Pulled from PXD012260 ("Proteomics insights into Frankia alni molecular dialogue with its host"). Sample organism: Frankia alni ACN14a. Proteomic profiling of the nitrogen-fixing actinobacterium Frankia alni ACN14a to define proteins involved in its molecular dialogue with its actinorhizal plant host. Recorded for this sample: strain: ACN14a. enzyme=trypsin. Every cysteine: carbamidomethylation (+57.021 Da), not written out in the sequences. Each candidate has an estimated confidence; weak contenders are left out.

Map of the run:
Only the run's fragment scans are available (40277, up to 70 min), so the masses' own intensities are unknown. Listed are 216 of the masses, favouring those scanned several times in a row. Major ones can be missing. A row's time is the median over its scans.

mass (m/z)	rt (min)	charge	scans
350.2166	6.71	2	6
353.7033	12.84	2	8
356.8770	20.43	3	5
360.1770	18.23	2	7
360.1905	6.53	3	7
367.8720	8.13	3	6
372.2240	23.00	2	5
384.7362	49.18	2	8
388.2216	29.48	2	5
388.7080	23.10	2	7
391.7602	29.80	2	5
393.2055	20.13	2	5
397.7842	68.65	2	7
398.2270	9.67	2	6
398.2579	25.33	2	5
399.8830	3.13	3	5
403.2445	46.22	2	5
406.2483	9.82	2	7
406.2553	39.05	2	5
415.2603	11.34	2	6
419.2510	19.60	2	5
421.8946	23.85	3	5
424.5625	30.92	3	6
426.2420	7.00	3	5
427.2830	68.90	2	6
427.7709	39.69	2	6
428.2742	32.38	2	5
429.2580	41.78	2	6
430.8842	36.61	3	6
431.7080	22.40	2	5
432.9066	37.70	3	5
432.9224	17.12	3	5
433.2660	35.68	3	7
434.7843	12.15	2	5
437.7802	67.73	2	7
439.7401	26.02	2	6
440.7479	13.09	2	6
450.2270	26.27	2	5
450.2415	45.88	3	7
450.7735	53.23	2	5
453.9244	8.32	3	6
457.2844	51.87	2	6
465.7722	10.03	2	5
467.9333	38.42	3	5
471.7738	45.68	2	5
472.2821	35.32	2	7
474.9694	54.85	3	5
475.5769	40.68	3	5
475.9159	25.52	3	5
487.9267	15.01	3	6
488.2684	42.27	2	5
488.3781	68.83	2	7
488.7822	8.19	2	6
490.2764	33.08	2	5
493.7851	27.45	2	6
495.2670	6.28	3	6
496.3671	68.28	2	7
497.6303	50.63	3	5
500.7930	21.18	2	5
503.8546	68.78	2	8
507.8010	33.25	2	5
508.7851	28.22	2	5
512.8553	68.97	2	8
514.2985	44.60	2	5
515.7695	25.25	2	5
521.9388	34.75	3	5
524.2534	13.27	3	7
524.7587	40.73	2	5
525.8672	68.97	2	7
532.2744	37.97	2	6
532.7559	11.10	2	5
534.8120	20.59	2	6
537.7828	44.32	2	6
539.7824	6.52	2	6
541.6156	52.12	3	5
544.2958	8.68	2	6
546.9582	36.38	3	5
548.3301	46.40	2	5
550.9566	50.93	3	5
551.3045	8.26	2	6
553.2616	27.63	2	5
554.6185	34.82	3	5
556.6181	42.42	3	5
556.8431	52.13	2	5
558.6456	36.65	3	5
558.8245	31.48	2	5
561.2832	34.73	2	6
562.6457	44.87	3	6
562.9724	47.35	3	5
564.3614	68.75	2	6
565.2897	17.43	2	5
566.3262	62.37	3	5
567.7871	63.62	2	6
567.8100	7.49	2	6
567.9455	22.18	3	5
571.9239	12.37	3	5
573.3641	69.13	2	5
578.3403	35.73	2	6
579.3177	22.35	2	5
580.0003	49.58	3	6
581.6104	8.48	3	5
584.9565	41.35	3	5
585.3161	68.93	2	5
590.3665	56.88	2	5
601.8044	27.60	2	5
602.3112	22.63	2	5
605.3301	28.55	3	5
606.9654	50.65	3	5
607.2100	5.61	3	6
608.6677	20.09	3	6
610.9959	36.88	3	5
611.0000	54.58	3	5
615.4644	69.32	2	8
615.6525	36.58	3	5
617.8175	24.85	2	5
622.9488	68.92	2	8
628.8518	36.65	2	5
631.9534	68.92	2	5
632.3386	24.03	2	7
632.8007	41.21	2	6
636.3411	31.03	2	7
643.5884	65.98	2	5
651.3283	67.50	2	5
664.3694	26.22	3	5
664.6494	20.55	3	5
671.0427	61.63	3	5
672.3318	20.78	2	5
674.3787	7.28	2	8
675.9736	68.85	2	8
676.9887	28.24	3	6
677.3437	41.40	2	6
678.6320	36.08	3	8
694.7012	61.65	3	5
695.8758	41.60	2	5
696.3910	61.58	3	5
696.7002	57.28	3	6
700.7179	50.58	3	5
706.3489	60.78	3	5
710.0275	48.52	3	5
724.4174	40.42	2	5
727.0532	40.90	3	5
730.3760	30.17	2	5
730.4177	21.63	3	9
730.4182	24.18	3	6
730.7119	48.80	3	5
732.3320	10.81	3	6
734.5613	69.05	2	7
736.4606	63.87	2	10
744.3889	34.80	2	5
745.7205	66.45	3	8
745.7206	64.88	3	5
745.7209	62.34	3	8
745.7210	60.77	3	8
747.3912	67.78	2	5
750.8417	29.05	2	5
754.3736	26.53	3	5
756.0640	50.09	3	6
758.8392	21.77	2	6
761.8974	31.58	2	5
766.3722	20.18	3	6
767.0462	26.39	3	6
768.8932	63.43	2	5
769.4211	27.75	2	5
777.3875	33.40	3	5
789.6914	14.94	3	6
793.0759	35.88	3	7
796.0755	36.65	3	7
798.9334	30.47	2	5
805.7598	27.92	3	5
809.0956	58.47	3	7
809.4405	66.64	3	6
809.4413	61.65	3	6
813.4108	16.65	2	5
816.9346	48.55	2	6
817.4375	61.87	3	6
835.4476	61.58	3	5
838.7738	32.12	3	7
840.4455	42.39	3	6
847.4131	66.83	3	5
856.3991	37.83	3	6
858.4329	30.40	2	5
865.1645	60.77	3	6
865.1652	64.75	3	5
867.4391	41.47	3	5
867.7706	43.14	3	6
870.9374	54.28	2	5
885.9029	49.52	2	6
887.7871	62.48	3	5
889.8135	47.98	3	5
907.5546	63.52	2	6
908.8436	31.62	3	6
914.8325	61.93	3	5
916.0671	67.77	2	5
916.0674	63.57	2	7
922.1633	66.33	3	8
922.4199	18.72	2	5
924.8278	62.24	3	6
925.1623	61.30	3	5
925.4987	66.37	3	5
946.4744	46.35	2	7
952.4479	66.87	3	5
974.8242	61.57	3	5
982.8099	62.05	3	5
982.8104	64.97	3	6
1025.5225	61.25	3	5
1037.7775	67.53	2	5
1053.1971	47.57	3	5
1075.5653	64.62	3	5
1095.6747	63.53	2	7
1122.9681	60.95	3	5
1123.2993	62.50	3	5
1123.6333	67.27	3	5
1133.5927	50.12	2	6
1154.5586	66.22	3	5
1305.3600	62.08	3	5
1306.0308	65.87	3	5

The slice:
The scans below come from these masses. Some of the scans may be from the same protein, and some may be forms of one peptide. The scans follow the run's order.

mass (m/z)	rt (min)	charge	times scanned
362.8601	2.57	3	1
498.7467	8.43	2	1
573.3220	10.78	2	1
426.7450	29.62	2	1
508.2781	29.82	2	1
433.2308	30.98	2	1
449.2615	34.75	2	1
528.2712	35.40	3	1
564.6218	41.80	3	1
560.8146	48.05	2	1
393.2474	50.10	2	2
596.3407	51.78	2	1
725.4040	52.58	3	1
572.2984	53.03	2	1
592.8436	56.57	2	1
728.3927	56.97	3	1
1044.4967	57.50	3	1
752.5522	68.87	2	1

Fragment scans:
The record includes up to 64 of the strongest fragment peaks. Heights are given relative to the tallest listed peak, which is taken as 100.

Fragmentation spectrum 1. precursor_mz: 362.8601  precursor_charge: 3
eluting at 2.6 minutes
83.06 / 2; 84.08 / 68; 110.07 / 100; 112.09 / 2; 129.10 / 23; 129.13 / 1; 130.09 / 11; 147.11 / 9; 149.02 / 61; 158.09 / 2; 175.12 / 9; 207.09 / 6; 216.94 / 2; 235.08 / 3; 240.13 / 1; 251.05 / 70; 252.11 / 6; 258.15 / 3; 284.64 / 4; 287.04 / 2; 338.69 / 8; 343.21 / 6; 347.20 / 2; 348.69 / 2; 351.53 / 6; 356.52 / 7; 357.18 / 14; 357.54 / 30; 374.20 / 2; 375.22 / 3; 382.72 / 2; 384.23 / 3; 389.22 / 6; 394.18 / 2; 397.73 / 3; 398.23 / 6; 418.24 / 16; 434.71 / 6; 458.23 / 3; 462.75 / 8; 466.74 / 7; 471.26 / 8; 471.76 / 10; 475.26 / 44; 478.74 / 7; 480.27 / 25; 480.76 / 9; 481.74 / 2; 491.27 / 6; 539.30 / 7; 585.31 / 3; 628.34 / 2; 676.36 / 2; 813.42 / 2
Plausible peptides:
* HNAAHGRPAR [0.99]
Fragment assignments:
110.07 → immonium H
112.09 → immonium R-NH3
158.09 → y1-NH3
175.12 → y1
235.08 → b2-NH3
252.11 → b2
338.69 → y6-NH3^2+
343.21 → y3
347.20 → y6^2+
357.18 → parent-NH3^3+
374.20 → y7-NH3^2+
382.72 → y7^2+
394.18 → b4
418.24 → y8^2+
466.74 → y9-NH3^2+
475.26 → y9^2+
539.30 → y5-NH3
676.36 → y6-NH3

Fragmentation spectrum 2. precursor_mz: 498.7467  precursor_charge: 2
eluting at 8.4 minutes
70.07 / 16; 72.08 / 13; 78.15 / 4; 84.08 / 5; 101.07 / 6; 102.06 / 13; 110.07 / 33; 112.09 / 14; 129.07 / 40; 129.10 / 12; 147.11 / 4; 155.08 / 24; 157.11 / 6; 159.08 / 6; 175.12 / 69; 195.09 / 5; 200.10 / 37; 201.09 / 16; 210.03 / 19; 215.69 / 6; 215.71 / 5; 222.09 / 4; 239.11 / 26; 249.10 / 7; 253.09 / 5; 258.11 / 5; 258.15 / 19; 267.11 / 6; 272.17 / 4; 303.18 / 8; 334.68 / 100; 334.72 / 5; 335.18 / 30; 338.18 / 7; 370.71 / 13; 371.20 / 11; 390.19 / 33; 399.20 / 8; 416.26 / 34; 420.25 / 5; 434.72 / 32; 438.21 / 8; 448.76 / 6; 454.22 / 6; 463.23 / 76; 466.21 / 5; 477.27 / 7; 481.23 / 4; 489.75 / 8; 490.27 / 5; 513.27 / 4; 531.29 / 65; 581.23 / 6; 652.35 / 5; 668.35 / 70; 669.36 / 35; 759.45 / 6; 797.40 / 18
Plausible peptides:
* AGAEHDLQR [0.99]
Fragment assignments:
101.07 → a2
102.06 → immonium E
110.07 → immonium H
112.09 → immonium R-NH3
129.07 → b2
157.11 → y1-H2O
175.12 → y1
200.10 → b3
201.09 → internal AE
253.09 → internal HD
303.18 → y2
334.68 → y5^2+
390.19 → y6-H2O^2+
399.20 → y6^2+
416.26 → y3
434.72 → y7^2+
438.21 → a5
454.22 → y8-H2O^2+
463.23 → y8^2+
466.21 → b5
489.75 → parent-H2O^2+
513.27 → y4-H2O
531.29 → y4
581.23 → b6
668.35 → y5
797.40 → y6

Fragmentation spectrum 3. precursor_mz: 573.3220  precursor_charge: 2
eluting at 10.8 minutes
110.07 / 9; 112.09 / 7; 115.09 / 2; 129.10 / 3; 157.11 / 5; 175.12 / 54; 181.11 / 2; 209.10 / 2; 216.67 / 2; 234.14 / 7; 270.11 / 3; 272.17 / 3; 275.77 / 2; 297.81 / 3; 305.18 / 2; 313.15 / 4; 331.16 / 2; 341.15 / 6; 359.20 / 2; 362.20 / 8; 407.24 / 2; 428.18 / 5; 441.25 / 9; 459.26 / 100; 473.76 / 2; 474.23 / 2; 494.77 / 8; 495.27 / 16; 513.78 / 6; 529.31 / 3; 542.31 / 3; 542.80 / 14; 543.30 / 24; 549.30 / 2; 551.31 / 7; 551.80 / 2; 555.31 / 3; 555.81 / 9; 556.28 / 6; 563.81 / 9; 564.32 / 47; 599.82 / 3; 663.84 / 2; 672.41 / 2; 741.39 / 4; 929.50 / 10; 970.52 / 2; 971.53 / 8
Plausible peptides: no reliable match

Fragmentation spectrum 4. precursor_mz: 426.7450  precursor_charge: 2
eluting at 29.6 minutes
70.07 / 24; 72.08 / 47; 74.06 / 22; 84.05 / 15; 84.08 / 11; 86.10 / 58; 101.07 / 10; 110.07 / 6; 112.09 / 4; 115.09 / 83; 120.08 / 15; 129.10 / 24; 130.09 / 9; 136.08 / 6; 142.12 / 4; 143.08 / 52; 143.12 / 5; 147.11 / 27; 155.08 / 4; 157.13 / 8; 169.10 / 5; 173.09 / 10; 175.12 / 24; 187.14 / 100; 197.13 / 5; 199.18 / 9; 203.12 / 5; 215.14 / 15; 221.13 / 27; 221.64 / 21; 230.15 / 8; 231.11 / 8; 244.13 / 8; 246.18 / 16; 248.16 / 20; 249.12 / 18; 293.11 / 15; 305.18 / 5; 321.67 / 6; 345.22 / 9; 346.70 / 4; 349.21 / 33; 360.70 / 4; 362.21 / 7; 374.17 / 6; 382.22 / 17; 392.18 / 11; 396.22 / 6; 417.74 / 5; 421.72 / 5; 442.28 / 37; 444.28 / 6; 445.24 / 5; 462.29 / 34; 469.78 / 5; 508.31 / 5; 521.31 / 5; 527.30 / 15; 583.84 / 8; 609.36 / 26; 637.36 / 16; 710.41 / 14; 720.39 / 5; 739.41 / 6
Plausible peptides:
* AATFLTTK [0.99]
Fragment assignments:
74.06 → immonium T
84.08 → immonium K-NH3
86.10 → immonium L/I
115.09 → a2
120.08 → immonium F
129.10 → y1-H2O
130.09 → y1-NH3
143.08 → b2
147.11 → y1
155.08 → internal AT-H2O
173.09 → internal AT
187.14 → internal LT-CO
197.13 → internal LT-H2O
215.14 → internal LT
221.13 → internal TF-CO
230.15 → y2-H2O
231.11 → internal TF-H2O
244.13 → b3
248.16 → y2
249.12 → internal TF
305.18 → y5^2+
346.70 → y6-H2O^2+
349.21 → y3
362.21 → internal TFL
382.22 → y7-H2O^2+
417.74 → parent-H2O^2+
444.28 → y4-H2O
462.29 → y4
609.36 → y5
710.41 → y6

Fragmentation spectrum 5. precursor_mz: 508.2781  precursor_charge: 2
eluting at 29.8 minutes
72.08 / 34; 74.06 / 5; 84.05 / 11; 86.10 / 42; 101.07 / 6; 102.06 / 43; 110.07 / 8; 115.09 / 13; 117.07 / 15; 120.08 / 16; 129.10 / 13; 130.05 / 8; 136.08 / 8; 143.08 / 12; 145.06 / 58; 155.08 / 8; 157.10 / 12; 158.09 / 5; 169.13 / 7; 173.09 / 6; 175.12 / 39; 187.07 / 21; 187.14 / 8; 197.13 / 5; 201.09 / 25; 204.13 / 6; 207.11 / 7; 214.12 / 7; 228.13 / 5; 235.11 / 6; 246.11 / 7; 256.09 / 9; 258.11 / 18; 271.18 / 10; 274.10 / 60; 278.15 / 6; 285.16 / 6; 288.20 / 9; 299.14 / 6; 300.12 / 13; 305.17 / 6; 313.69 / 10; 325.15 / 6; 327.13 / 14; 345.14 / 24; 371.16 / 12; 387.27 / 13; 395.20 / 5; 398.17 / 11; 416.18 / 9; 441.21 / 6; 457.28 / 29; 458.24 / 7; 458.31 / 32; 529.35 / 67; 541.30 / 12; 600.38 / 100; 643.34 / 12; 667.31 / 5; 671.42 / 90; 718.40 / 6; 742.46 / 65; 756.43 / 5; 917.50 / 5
Plausible peptides:
* SGEAAAAAVLR [0.99]
Fragment assignments:
72.08 → immonium V
84.05 → immonium E-H2O
86.10 → immonium L/I
102.06 → immonium E
115.09 → internal AA-CO
117.07 → a2
143.08 → internal AA
145.06 → b2
158.09 → y1-NH3
173.09 → internal EA-CO
175.12 → y1
187.07 → internal GE
201.09 → internal EA
214.12 → internal AAA
246.11 → a3
256.09 → b3-H2O
258.11 → internal GEA
271.18 → y2-NH3
274.10 → b3
285.16 → internal AAAA
288.20 → y2
327.13 → b4-H2O
345.14 → b4
387.27 → y3
398.17 → b5-H2O
416.18 → b5
458.31 → y4
529.35 → y5
600.38 → y6
671.42 → y7
742.46 → y8
Probable co-eluting peptide: TKNNPVLIGEPGVGK (3+), giving y2 204.13, y5 457.28, b4 458.24, y7 643.34, y8 756.43

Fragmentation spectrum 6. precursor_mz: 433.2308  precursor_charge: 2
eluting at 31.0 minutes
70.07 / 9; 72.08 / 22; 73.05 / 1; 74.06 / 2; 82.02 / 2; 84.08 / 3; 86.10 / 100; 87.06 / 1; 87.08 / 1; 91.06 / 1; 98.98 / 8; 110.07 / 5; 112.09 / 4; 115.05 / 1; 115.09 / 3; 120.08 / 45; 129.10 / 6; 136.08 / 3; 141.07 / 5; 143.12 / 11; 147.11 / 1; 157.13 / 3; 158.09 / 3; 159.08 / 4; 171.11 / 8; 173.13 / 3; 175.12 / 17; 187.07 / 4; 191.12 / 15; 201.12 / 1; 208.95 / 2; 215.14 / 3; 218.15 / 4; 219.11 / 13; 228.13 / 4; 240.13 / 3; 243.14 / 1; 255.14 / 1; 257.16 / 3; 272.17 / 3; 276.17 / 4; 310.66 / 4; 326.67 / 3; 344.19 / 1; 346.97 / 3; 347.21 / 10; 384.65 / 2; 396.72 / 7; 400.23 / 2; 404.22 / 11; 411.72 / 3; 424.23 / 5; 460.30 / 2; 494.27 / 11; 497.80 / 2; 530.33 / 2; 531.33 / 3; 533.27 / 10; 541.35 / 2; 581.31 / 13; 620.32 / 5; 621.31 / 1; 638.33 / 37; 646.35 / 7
Plausible peptides:
* GGLGSFATR [0.99]
Fragment assignments:
74.06 → immonium T
86.10 → immonium L/I
87.06 → a2
112.09 → immonium R-NH3
115.05 → b2
120.08 → immonium F
143.12 → internal GL-CO
158.09 → y1-NH3
171.11 → internal GL
175.12 → y1
191.12 → internal FA-CO
219.11 → internal FA
228.13 → b3
276.17 → y2
310.66 → y6-H2O^2+
347.21 → y3
424.23 → parent-H2O^2+
494.27 → y4
581.31 → y5
620.32 → y6-H2O
638.33 → y6

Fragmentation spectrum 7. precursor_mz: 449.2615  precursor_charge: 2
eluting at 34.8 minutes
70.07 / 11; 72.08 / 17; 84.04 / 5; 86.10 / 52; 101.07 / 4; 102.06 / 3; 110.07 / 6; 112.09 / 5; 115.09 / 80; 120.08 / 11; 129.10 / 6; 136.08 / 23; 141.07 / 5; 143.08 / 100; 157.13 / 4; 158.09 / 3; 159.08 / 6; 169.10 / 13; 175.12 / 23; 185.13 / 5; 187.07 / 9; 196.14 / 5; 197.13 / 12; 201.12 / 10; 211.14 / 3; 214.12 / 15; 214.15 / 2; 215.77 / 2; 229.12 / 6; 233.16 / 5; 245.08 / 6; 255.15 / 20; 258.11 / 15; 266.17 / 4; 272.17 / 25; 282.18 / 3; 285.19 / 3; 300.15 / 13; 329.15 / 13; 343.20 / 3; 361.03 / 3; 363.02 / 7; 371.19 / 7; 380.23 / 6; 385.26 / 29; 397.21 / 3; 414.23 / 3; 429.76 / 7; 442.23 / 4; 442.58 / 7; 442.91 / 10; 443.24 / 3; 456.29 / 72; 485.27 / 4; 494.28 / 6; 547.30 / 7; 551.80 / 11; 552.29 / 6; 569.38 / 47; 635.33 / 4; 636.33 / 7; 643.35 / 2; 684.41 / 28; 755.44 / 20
Plausible peptides:
* AAADLALPR [0.99]
Fragment assignments:
70.07 → immonium P
86.10 → immonium L/I
112.09 → immonium R-NH3
115.09 → a2
143.08 → b2
157.13 → internal LA-CO
158.09 → y1-NH3
159.08 → internal AD-CO
175.12 → y1
185.13 → internal LA
187.07 → internal AD
201.12 → internal DL-CO
211.14 → internal LP
214.12 → b3
229.12 → internal DL
255.15 → y2-NH3
258.11 → internal AAD
272.17 → y2
282.18 → internal ALP
285.19 → y5^2+
300.15 → internal ADL
329.15 → b4
371.19 → internal AADL
385.26 → y3
442.23 → b5
456.29 → y4
569.38 → y5
684.41 → y6
755.44 → y7

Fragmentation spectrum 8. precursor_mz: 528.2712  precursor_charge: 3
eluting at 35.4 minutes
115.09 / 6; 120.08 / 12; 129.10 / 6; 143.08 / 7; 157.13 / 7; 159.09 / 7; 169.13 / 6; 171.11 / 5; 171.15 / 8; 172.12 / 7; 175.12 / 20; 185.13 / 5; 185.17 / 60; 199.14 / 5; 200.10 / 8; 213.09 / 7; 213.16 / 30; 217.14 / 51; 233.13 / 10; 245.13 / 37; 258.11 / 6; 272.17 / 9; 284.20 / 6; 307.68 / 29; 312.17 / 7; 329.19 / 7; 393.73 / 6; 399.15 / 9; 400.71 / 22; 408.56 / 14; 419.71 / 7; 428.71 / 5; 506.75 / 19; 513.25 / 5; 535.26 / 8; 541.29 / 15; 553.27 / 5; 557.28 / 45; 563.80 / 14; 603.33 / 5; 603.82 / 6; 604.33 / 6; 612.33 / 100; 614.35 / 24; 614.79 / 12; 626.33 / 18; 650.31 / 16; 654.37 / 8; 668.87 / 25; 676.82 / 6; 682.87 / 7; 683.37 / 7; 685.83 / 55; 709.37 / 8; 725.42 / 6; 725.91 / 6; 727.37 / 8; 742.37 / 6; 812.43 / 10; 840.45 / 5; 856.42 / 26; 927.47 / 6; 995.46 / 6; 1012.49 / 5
Plausible peptides:
* VLAADTPDADWRPR [0.99]
Fragment assignments:
115.09 → internal AA-CO
143.08 → internal AA
157.13 → internal LA-CO
159.09 → immonium W
175.12 → y1
185.13 → internal LA
185.17 → a2
213.09 → internal PD
213.16 → b2
258.11 → internal AAD
272.17 → y2
284.20 → b3
307.68 → y4^2+
399.15 → internal PDAD
400.71 → y6^2+
506.75 → y8^2+
557.28 → y9^2+
614.35 → y4
614.79 → y10^2+
650.31 → y11^2+
676.82 → y12-H2O^2+
685.83 → y12^2+
742.37 → y13^2+
995.46 → y8-NH3
1012.49 → y8

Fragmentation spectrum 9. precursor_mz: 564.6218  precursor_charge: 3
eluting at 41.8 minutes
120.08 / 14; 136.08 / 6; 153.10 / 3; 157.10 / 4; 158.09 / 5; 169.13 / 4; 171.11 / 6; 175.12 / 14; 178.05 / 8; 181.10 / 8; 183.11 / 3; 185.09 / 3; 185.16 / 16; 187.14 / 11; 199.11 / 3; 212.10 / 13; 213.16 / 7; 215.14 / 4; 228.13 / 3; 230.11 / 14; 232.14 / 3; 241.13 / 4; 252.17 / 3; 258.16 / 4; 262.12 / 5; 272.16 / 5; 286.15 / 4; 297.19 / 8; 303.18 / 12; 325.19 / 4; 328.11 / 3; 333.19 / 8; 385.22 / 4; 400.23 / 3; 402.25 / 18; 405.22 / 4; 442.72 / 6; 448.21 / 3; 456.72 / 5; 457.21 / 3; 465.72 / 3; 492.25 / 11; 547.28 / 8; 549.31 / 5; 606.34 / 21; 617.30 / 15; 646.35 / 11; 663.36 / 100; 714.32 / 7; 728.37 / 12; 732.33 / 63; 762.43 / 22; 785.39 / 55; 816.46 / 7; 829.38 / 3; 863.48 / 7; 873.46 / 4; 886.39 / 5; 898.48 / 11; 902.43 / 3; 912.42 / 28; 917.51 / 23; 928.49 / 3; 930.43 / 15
Plausible peptides:
* TRFPDDPTVGGFVGAR [0.99]
Fragment assignments:
120.08 → immonium F
157.10 → internal VG
158.09 → y1-NH3
171.11 → internal PT-CO
175.12 → y1
181.10 → internal PT-H2O
199.11 → internal PT
228.13 → internal VGA
241.13 → b2-NH3
258.16 → b2
262.12 → internal GGF
286.15 → y3-NH3
303.18 → y3
328.11 → internal PDD
385.22 → y4-NH3
402.25 → y4
405.22 → b3
456.72 → b8-H2O^2+
465.72 → b8^2+
549.31 → y5
606.34 → y6
617.30 → b5
663.36 → y7
714.32 → b6-H2O
732.33 → b6
762.43 → y8
829.38 → b7
863.48 → y9
902.43 → a8
912.42 → b8-H2O
930.43 → b8
Probable co-eluting peptide: LVTGLVVDTGR (2+), giving b2 213.16, y2 232.14, y3 333.19, y4 448.21, y5 547.28, y6 646.35, y8 816.46, y9 917.51

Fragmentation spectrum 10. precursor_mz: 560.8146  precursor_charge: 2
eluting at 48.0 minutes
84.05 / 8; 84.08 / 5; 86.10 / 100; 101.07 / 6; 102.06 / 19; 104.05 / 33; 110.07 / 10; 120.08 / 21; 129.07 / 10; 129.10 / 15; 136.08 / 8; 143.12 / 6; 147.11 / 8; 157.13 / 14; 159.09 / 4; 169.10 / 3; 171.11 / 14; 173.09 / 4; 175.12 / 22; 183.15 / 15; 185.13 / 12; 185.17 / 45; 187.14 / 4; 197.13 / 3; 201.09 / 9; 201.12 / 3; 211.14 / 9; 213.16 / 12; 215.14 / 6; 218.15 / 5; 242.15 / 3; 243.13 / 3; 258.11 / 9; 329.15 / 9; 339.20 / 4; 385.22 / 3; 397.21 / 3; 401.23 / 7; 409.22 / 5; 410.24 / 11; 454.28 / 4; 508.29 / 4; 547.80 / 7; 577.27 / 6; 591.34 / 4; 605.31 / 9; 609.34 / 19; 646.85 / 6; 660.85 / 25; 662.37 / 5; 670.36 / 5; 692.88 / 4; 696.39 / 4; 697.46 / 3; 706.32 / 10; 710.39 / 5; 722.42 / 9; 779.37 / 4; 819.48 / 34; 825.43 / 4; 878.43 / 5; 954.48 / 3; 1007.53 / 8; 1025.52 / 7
Plausible peptides:
* IGMPLTVAYR [0.99]
Fragment assignments:
86.10 → immonium L/I
104.05 → immonium M
136.08 → immonium Y
143.12 → a2
171.11 → b2
175.12 → y1
183.15 → internal PL-CO
187.14 → internal LT-CO
197.13 → internal LT-H2O
201.12 → internal TV
211.14 → internal PL
215.14 → internal LT
401.23 → y7-H2O^2+
409.22 → y3
410.24 → y7^2+
508.29 → y4
609.34 → y5
722.42 → y6
819.48 → y7
1007.53 → y9

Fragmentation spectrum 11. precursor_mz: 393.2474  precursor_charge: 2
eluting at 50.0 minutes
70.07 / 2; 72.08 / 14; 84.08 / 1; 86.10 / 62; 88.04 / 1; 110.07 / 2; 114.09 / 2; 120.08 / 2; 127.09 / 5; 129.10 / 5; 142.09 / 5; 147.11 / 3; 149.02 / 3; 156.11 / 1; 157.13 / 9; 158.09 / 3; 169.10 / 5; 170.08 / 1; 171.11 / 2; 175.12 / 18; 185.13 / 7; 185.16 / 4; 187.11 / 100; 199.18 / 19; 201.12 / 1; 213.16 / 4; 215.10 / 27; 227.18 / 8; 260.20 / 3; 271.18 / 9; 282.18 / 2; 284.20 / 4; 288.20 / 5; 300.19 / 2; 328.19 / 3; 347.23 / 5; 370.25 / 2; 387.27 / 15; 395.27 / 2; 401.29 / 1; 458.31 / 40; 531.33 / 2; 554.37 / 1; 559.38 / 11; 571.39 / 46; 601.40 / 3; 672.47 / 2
Plausible peptides:
* DVLAVLR [0.99]
Fragment assignments:
72.08 → immonium V
86.10 → immonium L/I
88.04 → a1
157.13 → internal LA-CO
158.09 → y1-NH3
171.11 → internal AV
175.12 → y1
185.13 → internal LA
185.16 → internal VL-CO
187.11 → a2
213.16 → internal VL
215.10 → b2
271.18 → y2-NH3
284.20 → internal VLA
288.20 → y2
300.19 → a3
328.19 → b3
370.25 → y3-NH3
387.27 → y3
458.31 → y4
554.37 → y5-NH3
571.39 → y5

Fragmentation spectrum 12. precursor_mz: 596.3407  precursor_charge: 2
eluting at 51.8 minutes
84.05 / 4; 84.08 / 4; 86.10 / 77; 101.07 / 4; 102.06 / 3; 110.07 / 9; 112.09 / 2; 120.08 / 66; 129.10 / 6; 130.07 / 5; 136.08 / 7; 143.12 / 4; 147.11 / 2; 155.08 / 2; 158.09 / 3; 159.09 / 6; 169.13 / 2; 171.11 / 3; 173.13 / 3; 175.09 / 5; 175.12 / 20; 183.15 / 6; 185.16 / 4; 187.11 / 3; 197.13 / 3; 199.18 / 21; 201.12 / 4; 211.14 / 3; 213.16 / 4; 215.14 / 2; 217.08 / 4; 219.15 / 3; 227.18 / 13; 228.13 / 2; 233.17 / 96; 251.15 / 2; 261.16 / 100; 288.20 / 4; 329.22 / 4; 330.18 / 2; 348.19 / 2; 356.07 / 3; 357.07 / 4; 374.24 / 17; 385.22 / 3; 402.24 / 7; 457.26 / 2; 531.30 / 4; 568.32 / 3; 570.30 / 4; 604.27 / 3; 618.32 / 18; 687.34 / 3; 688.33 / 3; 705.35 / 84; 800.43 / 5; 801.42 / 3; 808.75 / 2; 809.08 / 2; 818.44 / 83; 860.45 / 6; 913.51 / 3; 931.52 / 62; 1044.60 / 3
Plausible peptides:
* FLILSSENLR [0.99]
Fragment assignments:
84.05 → immonium E-H2O
86.10 → immonium L/I
102.06 → immonium E
112.09 → immonium R-NH3
120.08 → immonium F
158.09 → y1-NH3
173.13 → internal LS-CO
175.12 → y1
199.18 → internal LI-CO
201.12 → internal LS
217.08 → internal SE
227.18 → internal LI
228.13 → internal NL
233.17 → a2
261.16 → b2
288.20 → y2
374.24 → b3
385.22 → y3-NH3
402.24 → y3
457.26 → y8-H2O^2+
618.32 → y5
687.34 → y6-H2O
688.33 → y6-NH3
705.35 → y6
800.43 → y7-H2O
801.42 → y7-NH3
818.44 → y7
913.51 → y8-H2O
931.52 → y8
1044.60 → y9

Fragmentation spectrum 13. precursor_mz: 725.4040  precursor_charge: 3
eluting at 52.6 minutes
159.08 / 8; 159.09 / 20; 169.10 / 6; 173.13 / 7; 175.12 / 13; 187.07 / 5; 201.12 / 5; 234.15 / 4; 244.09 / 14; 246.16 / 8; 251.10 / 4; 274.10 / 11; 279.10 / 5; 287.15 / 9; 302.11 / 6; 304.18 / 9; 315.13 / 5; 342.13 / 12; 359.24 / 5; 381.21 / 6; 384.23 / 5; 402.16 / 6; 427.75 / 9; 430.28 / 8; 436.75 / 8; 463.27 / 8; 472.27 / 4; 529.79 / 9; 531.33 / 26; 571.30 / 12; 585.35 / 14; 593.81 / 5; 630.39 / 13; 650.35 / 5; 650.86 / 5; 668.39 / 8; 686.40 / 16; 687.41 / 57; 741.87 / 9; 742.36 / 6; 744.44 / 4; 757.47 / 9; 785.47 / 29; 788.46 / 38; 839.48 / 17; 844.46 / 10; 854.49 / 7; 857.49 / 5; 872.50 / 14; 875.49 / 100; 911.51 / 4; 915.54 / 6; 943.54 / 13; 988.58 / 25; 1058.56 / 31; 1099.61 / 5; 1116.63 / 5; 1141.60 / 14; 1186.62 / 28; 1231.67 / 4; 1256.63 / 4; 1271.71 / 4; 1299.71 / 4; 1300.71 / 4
Plausible peptides:
* FRPALTVSADQLSTGVTALAR [0.99]
Fragment assignments:
159.08 → internal SA
169.10 → internal PA
173.13 → internal TV-CO
175.12 → y1
187.07 → internal AD
201.12 → internal TV
244.09 → internal DQ
246.16 → y2
274.10 → internal SAD
287.15 → b2-NH3
304.18 → b2
315.13 → internal ADQ
359.24 → y3
384.23 → b7-H2O^2+
402.16 → internal SADQ
427.75 → b8-H2O^2+
430.28 → y4
436.75 → b8^2+
463.27 → b9-H2O^2+
472.27 → b4
529.79 → b10^2+
531.33 → y5
585.35 → b5
593.81 → b11^2+
630.39 → y6
650.35 → b12^2+
650.86 → b12^2+ M+1
668.39 → b6-H2O
686.40 → b6
687.41 → y7
757.47 → a7
785.47 → b7
788.46 → y8
854.49 → b8-H2O
857.49 → y9-H2O
872.50 → b8
875.49 → y9
915.54 → a9
943.54 → b9
988.58 → y10
1058.56 → b10
1099.61 → y11-NH3
1186.62 → b11
1231.67 → y12
1271.71 → a12
1299.71 → b12
1300.71 → b12 M+1
Probable co-eluting peptide: YDWDNPEDPANDHLIFSK (3+), giving y2 234.15, b2 279.10, y3 381.21, y6 744.44, y10 1141.60, y11 1256.63

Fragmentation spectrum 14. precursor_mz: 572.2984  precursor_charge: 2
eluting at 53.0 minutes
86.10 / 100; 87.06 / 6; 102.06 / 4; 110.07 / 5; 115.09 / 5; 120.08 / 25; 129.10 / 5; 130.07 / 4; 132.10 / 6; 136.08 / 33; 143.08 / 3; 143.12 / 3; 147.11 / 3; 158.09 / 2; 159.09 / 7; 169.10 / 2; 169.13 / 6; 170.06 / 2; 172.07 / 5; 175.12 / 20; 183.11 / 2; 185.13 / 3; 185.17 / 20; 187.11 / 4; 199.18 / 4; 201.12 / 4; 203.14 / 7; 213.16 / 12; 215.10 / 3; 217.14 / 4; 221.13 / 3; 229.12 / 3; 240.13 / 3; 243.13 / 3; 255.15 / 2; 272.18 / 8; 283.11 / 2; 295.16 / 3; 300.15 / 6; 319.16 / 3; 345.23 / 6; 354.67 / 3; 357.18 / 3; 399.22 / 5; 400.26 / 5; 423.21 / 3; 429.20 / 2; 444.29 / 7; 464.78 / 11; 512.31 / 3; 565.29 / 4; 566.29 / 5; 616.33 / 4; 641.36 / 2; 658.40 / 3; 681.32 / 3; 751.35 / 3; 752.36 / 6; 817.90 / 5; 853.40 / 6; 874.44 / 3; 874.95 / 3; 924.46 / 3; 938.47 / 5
Plausible peptides:
* VLADLEEGNLA [0.99]
Fragment assignments:
86.10 → immonium L/I
87.06 → immonium N
102.06 → immonium E
185.13 → y2-H2O
185.17 → a2
203.14 → y2
213.16 → b2
300.15 → y3-NH3
357.18 → y4-NH3
399.22 → b4
512.31 → b5
641.36 → b6

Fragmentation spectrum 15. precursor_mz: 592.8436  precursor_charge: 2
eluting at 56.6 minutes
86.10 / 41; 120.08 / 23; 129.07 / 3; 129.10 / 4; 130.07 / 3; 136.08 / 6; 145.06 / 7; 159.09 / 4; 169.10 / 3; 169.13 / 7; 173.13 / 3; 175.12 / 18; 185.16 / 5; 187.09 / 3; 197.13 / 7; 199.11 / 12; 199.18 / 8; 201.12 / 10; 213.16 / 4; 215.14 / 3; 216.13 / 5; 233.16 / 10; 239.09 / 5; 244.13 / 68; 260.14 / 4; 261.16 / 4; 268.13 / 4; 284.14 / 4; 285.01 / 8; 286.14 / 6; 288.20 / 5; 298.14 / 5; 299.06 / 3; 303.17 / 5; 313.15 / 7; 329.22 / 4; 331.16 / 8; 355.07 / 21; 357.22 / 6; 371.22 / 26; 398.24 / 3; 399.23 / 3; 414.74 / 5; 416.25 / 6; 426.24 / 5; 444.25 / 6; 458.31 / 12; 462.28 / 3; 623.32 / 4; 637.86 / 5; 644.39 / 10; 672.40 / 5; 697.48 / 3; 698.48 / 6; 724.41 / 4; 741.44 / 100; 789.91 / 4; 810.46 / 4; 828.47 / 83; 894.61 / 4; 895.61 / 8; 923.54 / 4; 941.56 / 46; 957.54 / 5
Plausible peptides:
* SGVLSPWGLLR [0.99]
Fragment assignments:
86.10 → immonium L/I
145.06 → b2
159.09 → immonium W
173.13 → internal LS-CO
175.12 → y1
185.16 → internal VL-CO
201.12 → internal LS
213.16 → internal VL
216.13 → a3
244.13 → b3
284.14 → internal PW
288.20 → y2
329.22 → a4
357.22 → b4
371.22 → y6^2+
414.74 → y7^2+
416.25 → a5
426.24 → b5-H2O
444.25 → b5
458.31 → y4
462.28 → y8-H2O^2+
644.39 → y5
724.41 → y6-NH3
741.44 → y6
810.46 → y7-H2O
828.47 → y7
923.54 → y8-H2O
941.56 → y8

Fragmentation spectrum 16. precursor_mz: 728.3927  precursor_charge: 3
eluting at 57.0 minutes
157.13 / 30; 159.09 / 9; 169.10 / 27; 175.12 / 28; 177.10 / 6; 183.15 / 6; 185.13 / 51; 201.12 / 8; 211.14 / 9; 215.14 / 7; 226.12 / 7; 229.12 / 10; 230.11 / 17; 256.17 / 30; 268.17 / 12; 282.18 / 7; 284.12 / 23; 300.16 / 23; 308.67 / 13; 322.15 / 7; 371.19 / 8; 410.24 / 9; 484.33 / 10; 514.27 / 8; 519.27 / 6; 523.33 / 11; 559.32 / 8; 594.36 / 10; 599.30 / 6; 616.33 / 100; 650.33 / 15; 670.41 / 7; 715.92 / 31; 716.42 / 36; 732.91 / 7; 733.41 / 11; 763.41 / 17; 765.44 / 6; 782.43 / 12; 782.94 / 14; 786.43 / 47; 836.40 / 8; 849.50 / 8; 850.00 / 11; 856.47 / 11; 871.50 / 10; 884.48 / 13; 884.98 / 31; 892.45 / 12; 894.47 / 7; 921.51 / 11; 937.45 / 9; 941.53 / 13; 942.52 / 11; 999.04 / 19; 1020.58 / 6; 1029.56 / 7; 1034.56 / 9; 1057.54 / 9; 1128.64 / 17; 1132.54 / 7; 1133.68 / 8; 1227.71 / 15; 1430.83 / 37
Plausible peptides:
* ALPAGLALAGAGYDGVGIPACIR [0.99]
Fragment assignments:
157.13 → a2
175.12 → y1
185.13 → b2
226.12 → internal PAG
256.17 → internal ALA
268.17 → internal GIP
282.18 → b3
300.16 → y5-NH3^2+
308.67 → y5^2+
410.24 → b5
519.27 → y4
523.33 → b6
594.36 → b7
599.30 → y5-NH3
616.33 → y5
786.43 → y7
942.52 → y9
1057.54 → y10

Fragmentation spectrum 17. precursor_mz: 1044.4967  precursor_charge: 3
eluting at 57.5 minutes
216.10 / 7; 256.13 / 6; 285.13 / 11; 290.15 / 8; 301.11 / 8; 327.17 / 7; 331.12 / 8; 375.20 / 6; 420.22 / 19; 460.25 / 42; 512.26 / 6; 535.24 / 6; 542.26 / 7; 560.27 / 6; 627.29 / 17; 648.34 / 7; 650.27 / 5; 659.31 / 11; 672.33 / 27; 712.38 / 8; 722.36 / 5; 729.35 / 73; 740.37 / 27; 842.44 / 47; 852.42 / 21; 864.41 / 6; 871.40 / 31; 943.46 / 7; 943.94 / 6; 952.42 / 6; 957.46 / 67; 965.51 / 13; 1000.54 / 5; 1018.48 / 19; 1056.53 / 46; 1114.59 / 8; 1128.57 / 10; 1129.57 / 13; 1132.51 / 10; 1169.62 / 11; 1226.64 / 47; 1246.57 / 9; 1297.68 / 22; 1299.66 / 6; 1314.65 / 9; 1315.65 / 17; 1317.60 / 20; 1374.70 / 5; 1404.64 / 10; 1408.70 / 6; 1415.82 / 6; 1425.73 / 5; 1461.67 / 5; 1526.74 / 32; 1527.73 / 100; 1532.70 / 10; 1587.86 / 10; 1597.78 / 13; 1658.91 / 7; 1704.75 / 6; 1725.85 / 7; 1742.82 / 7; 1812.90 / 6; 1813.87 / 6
Plausible peptides: no reliable match
Part of the spectrum fits: VSSASQPDWYIGFLDGSTR (2+), giving y4 420.22, y5 535.24, b6 560.27, y8 852.42, y9 965.51, y10 1128.57, y11 1314.65

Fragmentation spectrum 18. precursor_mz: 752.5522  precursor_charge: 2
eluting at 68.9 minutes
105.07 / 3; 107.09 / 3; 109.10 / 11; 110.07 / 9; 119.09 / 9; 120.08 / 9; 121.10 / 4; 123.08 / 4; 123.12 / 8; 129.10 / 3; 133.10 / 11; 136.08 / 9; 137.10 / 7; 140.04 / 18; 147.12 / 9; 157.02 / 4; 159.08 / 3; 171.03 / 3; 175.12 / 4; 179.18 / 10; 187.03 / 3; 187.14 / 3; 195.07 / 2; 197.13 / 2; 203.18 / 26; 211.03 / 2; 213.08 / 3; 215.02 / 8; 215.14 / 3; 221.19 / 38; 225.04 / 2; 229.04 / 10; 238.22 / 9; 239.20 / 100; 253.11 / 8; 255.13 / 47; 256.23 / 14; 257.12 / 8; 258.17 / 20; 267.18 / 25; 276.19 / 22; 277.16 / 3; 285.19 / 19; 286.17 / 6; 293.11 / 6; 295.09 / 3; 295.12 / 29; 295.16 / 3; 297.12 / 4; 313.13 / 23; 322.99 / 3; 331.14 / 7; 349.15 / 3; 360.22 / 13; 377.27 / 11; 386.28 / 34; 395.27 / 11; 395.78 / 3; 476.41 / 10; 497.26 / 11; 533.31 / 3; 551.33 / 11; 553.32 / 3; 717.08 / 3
Plausible peptides: none found

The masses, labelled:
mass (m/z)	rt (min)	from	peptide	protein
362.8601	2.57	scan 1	HNAAHGRPAR	lat
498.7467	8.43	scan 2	AGAEHDLQR	hemG
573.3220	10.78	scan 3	no label	-
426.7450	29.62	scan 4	AATFLTTK	hemG
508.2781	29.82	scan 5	SGEAAAAAVLR	hemG
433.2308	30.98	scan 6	GGLGSFATR	hemG
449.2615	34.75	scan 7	AAADLALPR	hemG
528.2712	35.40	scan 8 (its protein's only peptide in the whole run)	VLAADTPDADWRPR	TetR-family transcriptional regulator (Q0RMZ4) (rests on one peptide)
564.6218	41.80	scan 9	TRFPDDPTVGGFVGAR	hemG
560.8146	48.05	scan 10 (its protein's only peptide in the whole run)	IGMPLTVAYR	DUF35 domain-containing protein (Q0RK91) (rests on one peptide)
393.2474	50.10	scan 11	DVLAVLR	lat
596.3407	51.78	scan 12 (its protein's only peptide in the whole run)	FLILSSENLR	pheA (rests on one peptide)
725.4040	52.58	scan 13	FRPALTVSADQLSTGVTALAR	lat
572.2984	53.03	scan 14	VLADLEEGNLA	lat
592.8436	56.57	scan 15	SGVLSPWGLLR	hemG
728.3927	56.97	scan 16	ALPAGLALAGAGYDGVGIPACIR	hemG
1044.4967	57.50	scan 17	no label	-
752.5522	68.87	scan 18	no label	-

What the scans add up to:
- Scans 1, 11, 13 and 14: 4 peptides of L-lysine-epsilon aminotransferase (lat, Q0RHH1). These scans cover residues 35-41, 162-171 and 443-474 of its 474 residues.
- Scans 2, 4, 5, 6, 7, 9, 15 and 16: 8 peptides of Coproporphyrinogen III oxidase (hemG, Q0RNY4). These scans cover residues 112-147, 219-227, 335-342, 361-369 and 421-454 of its 495 residues.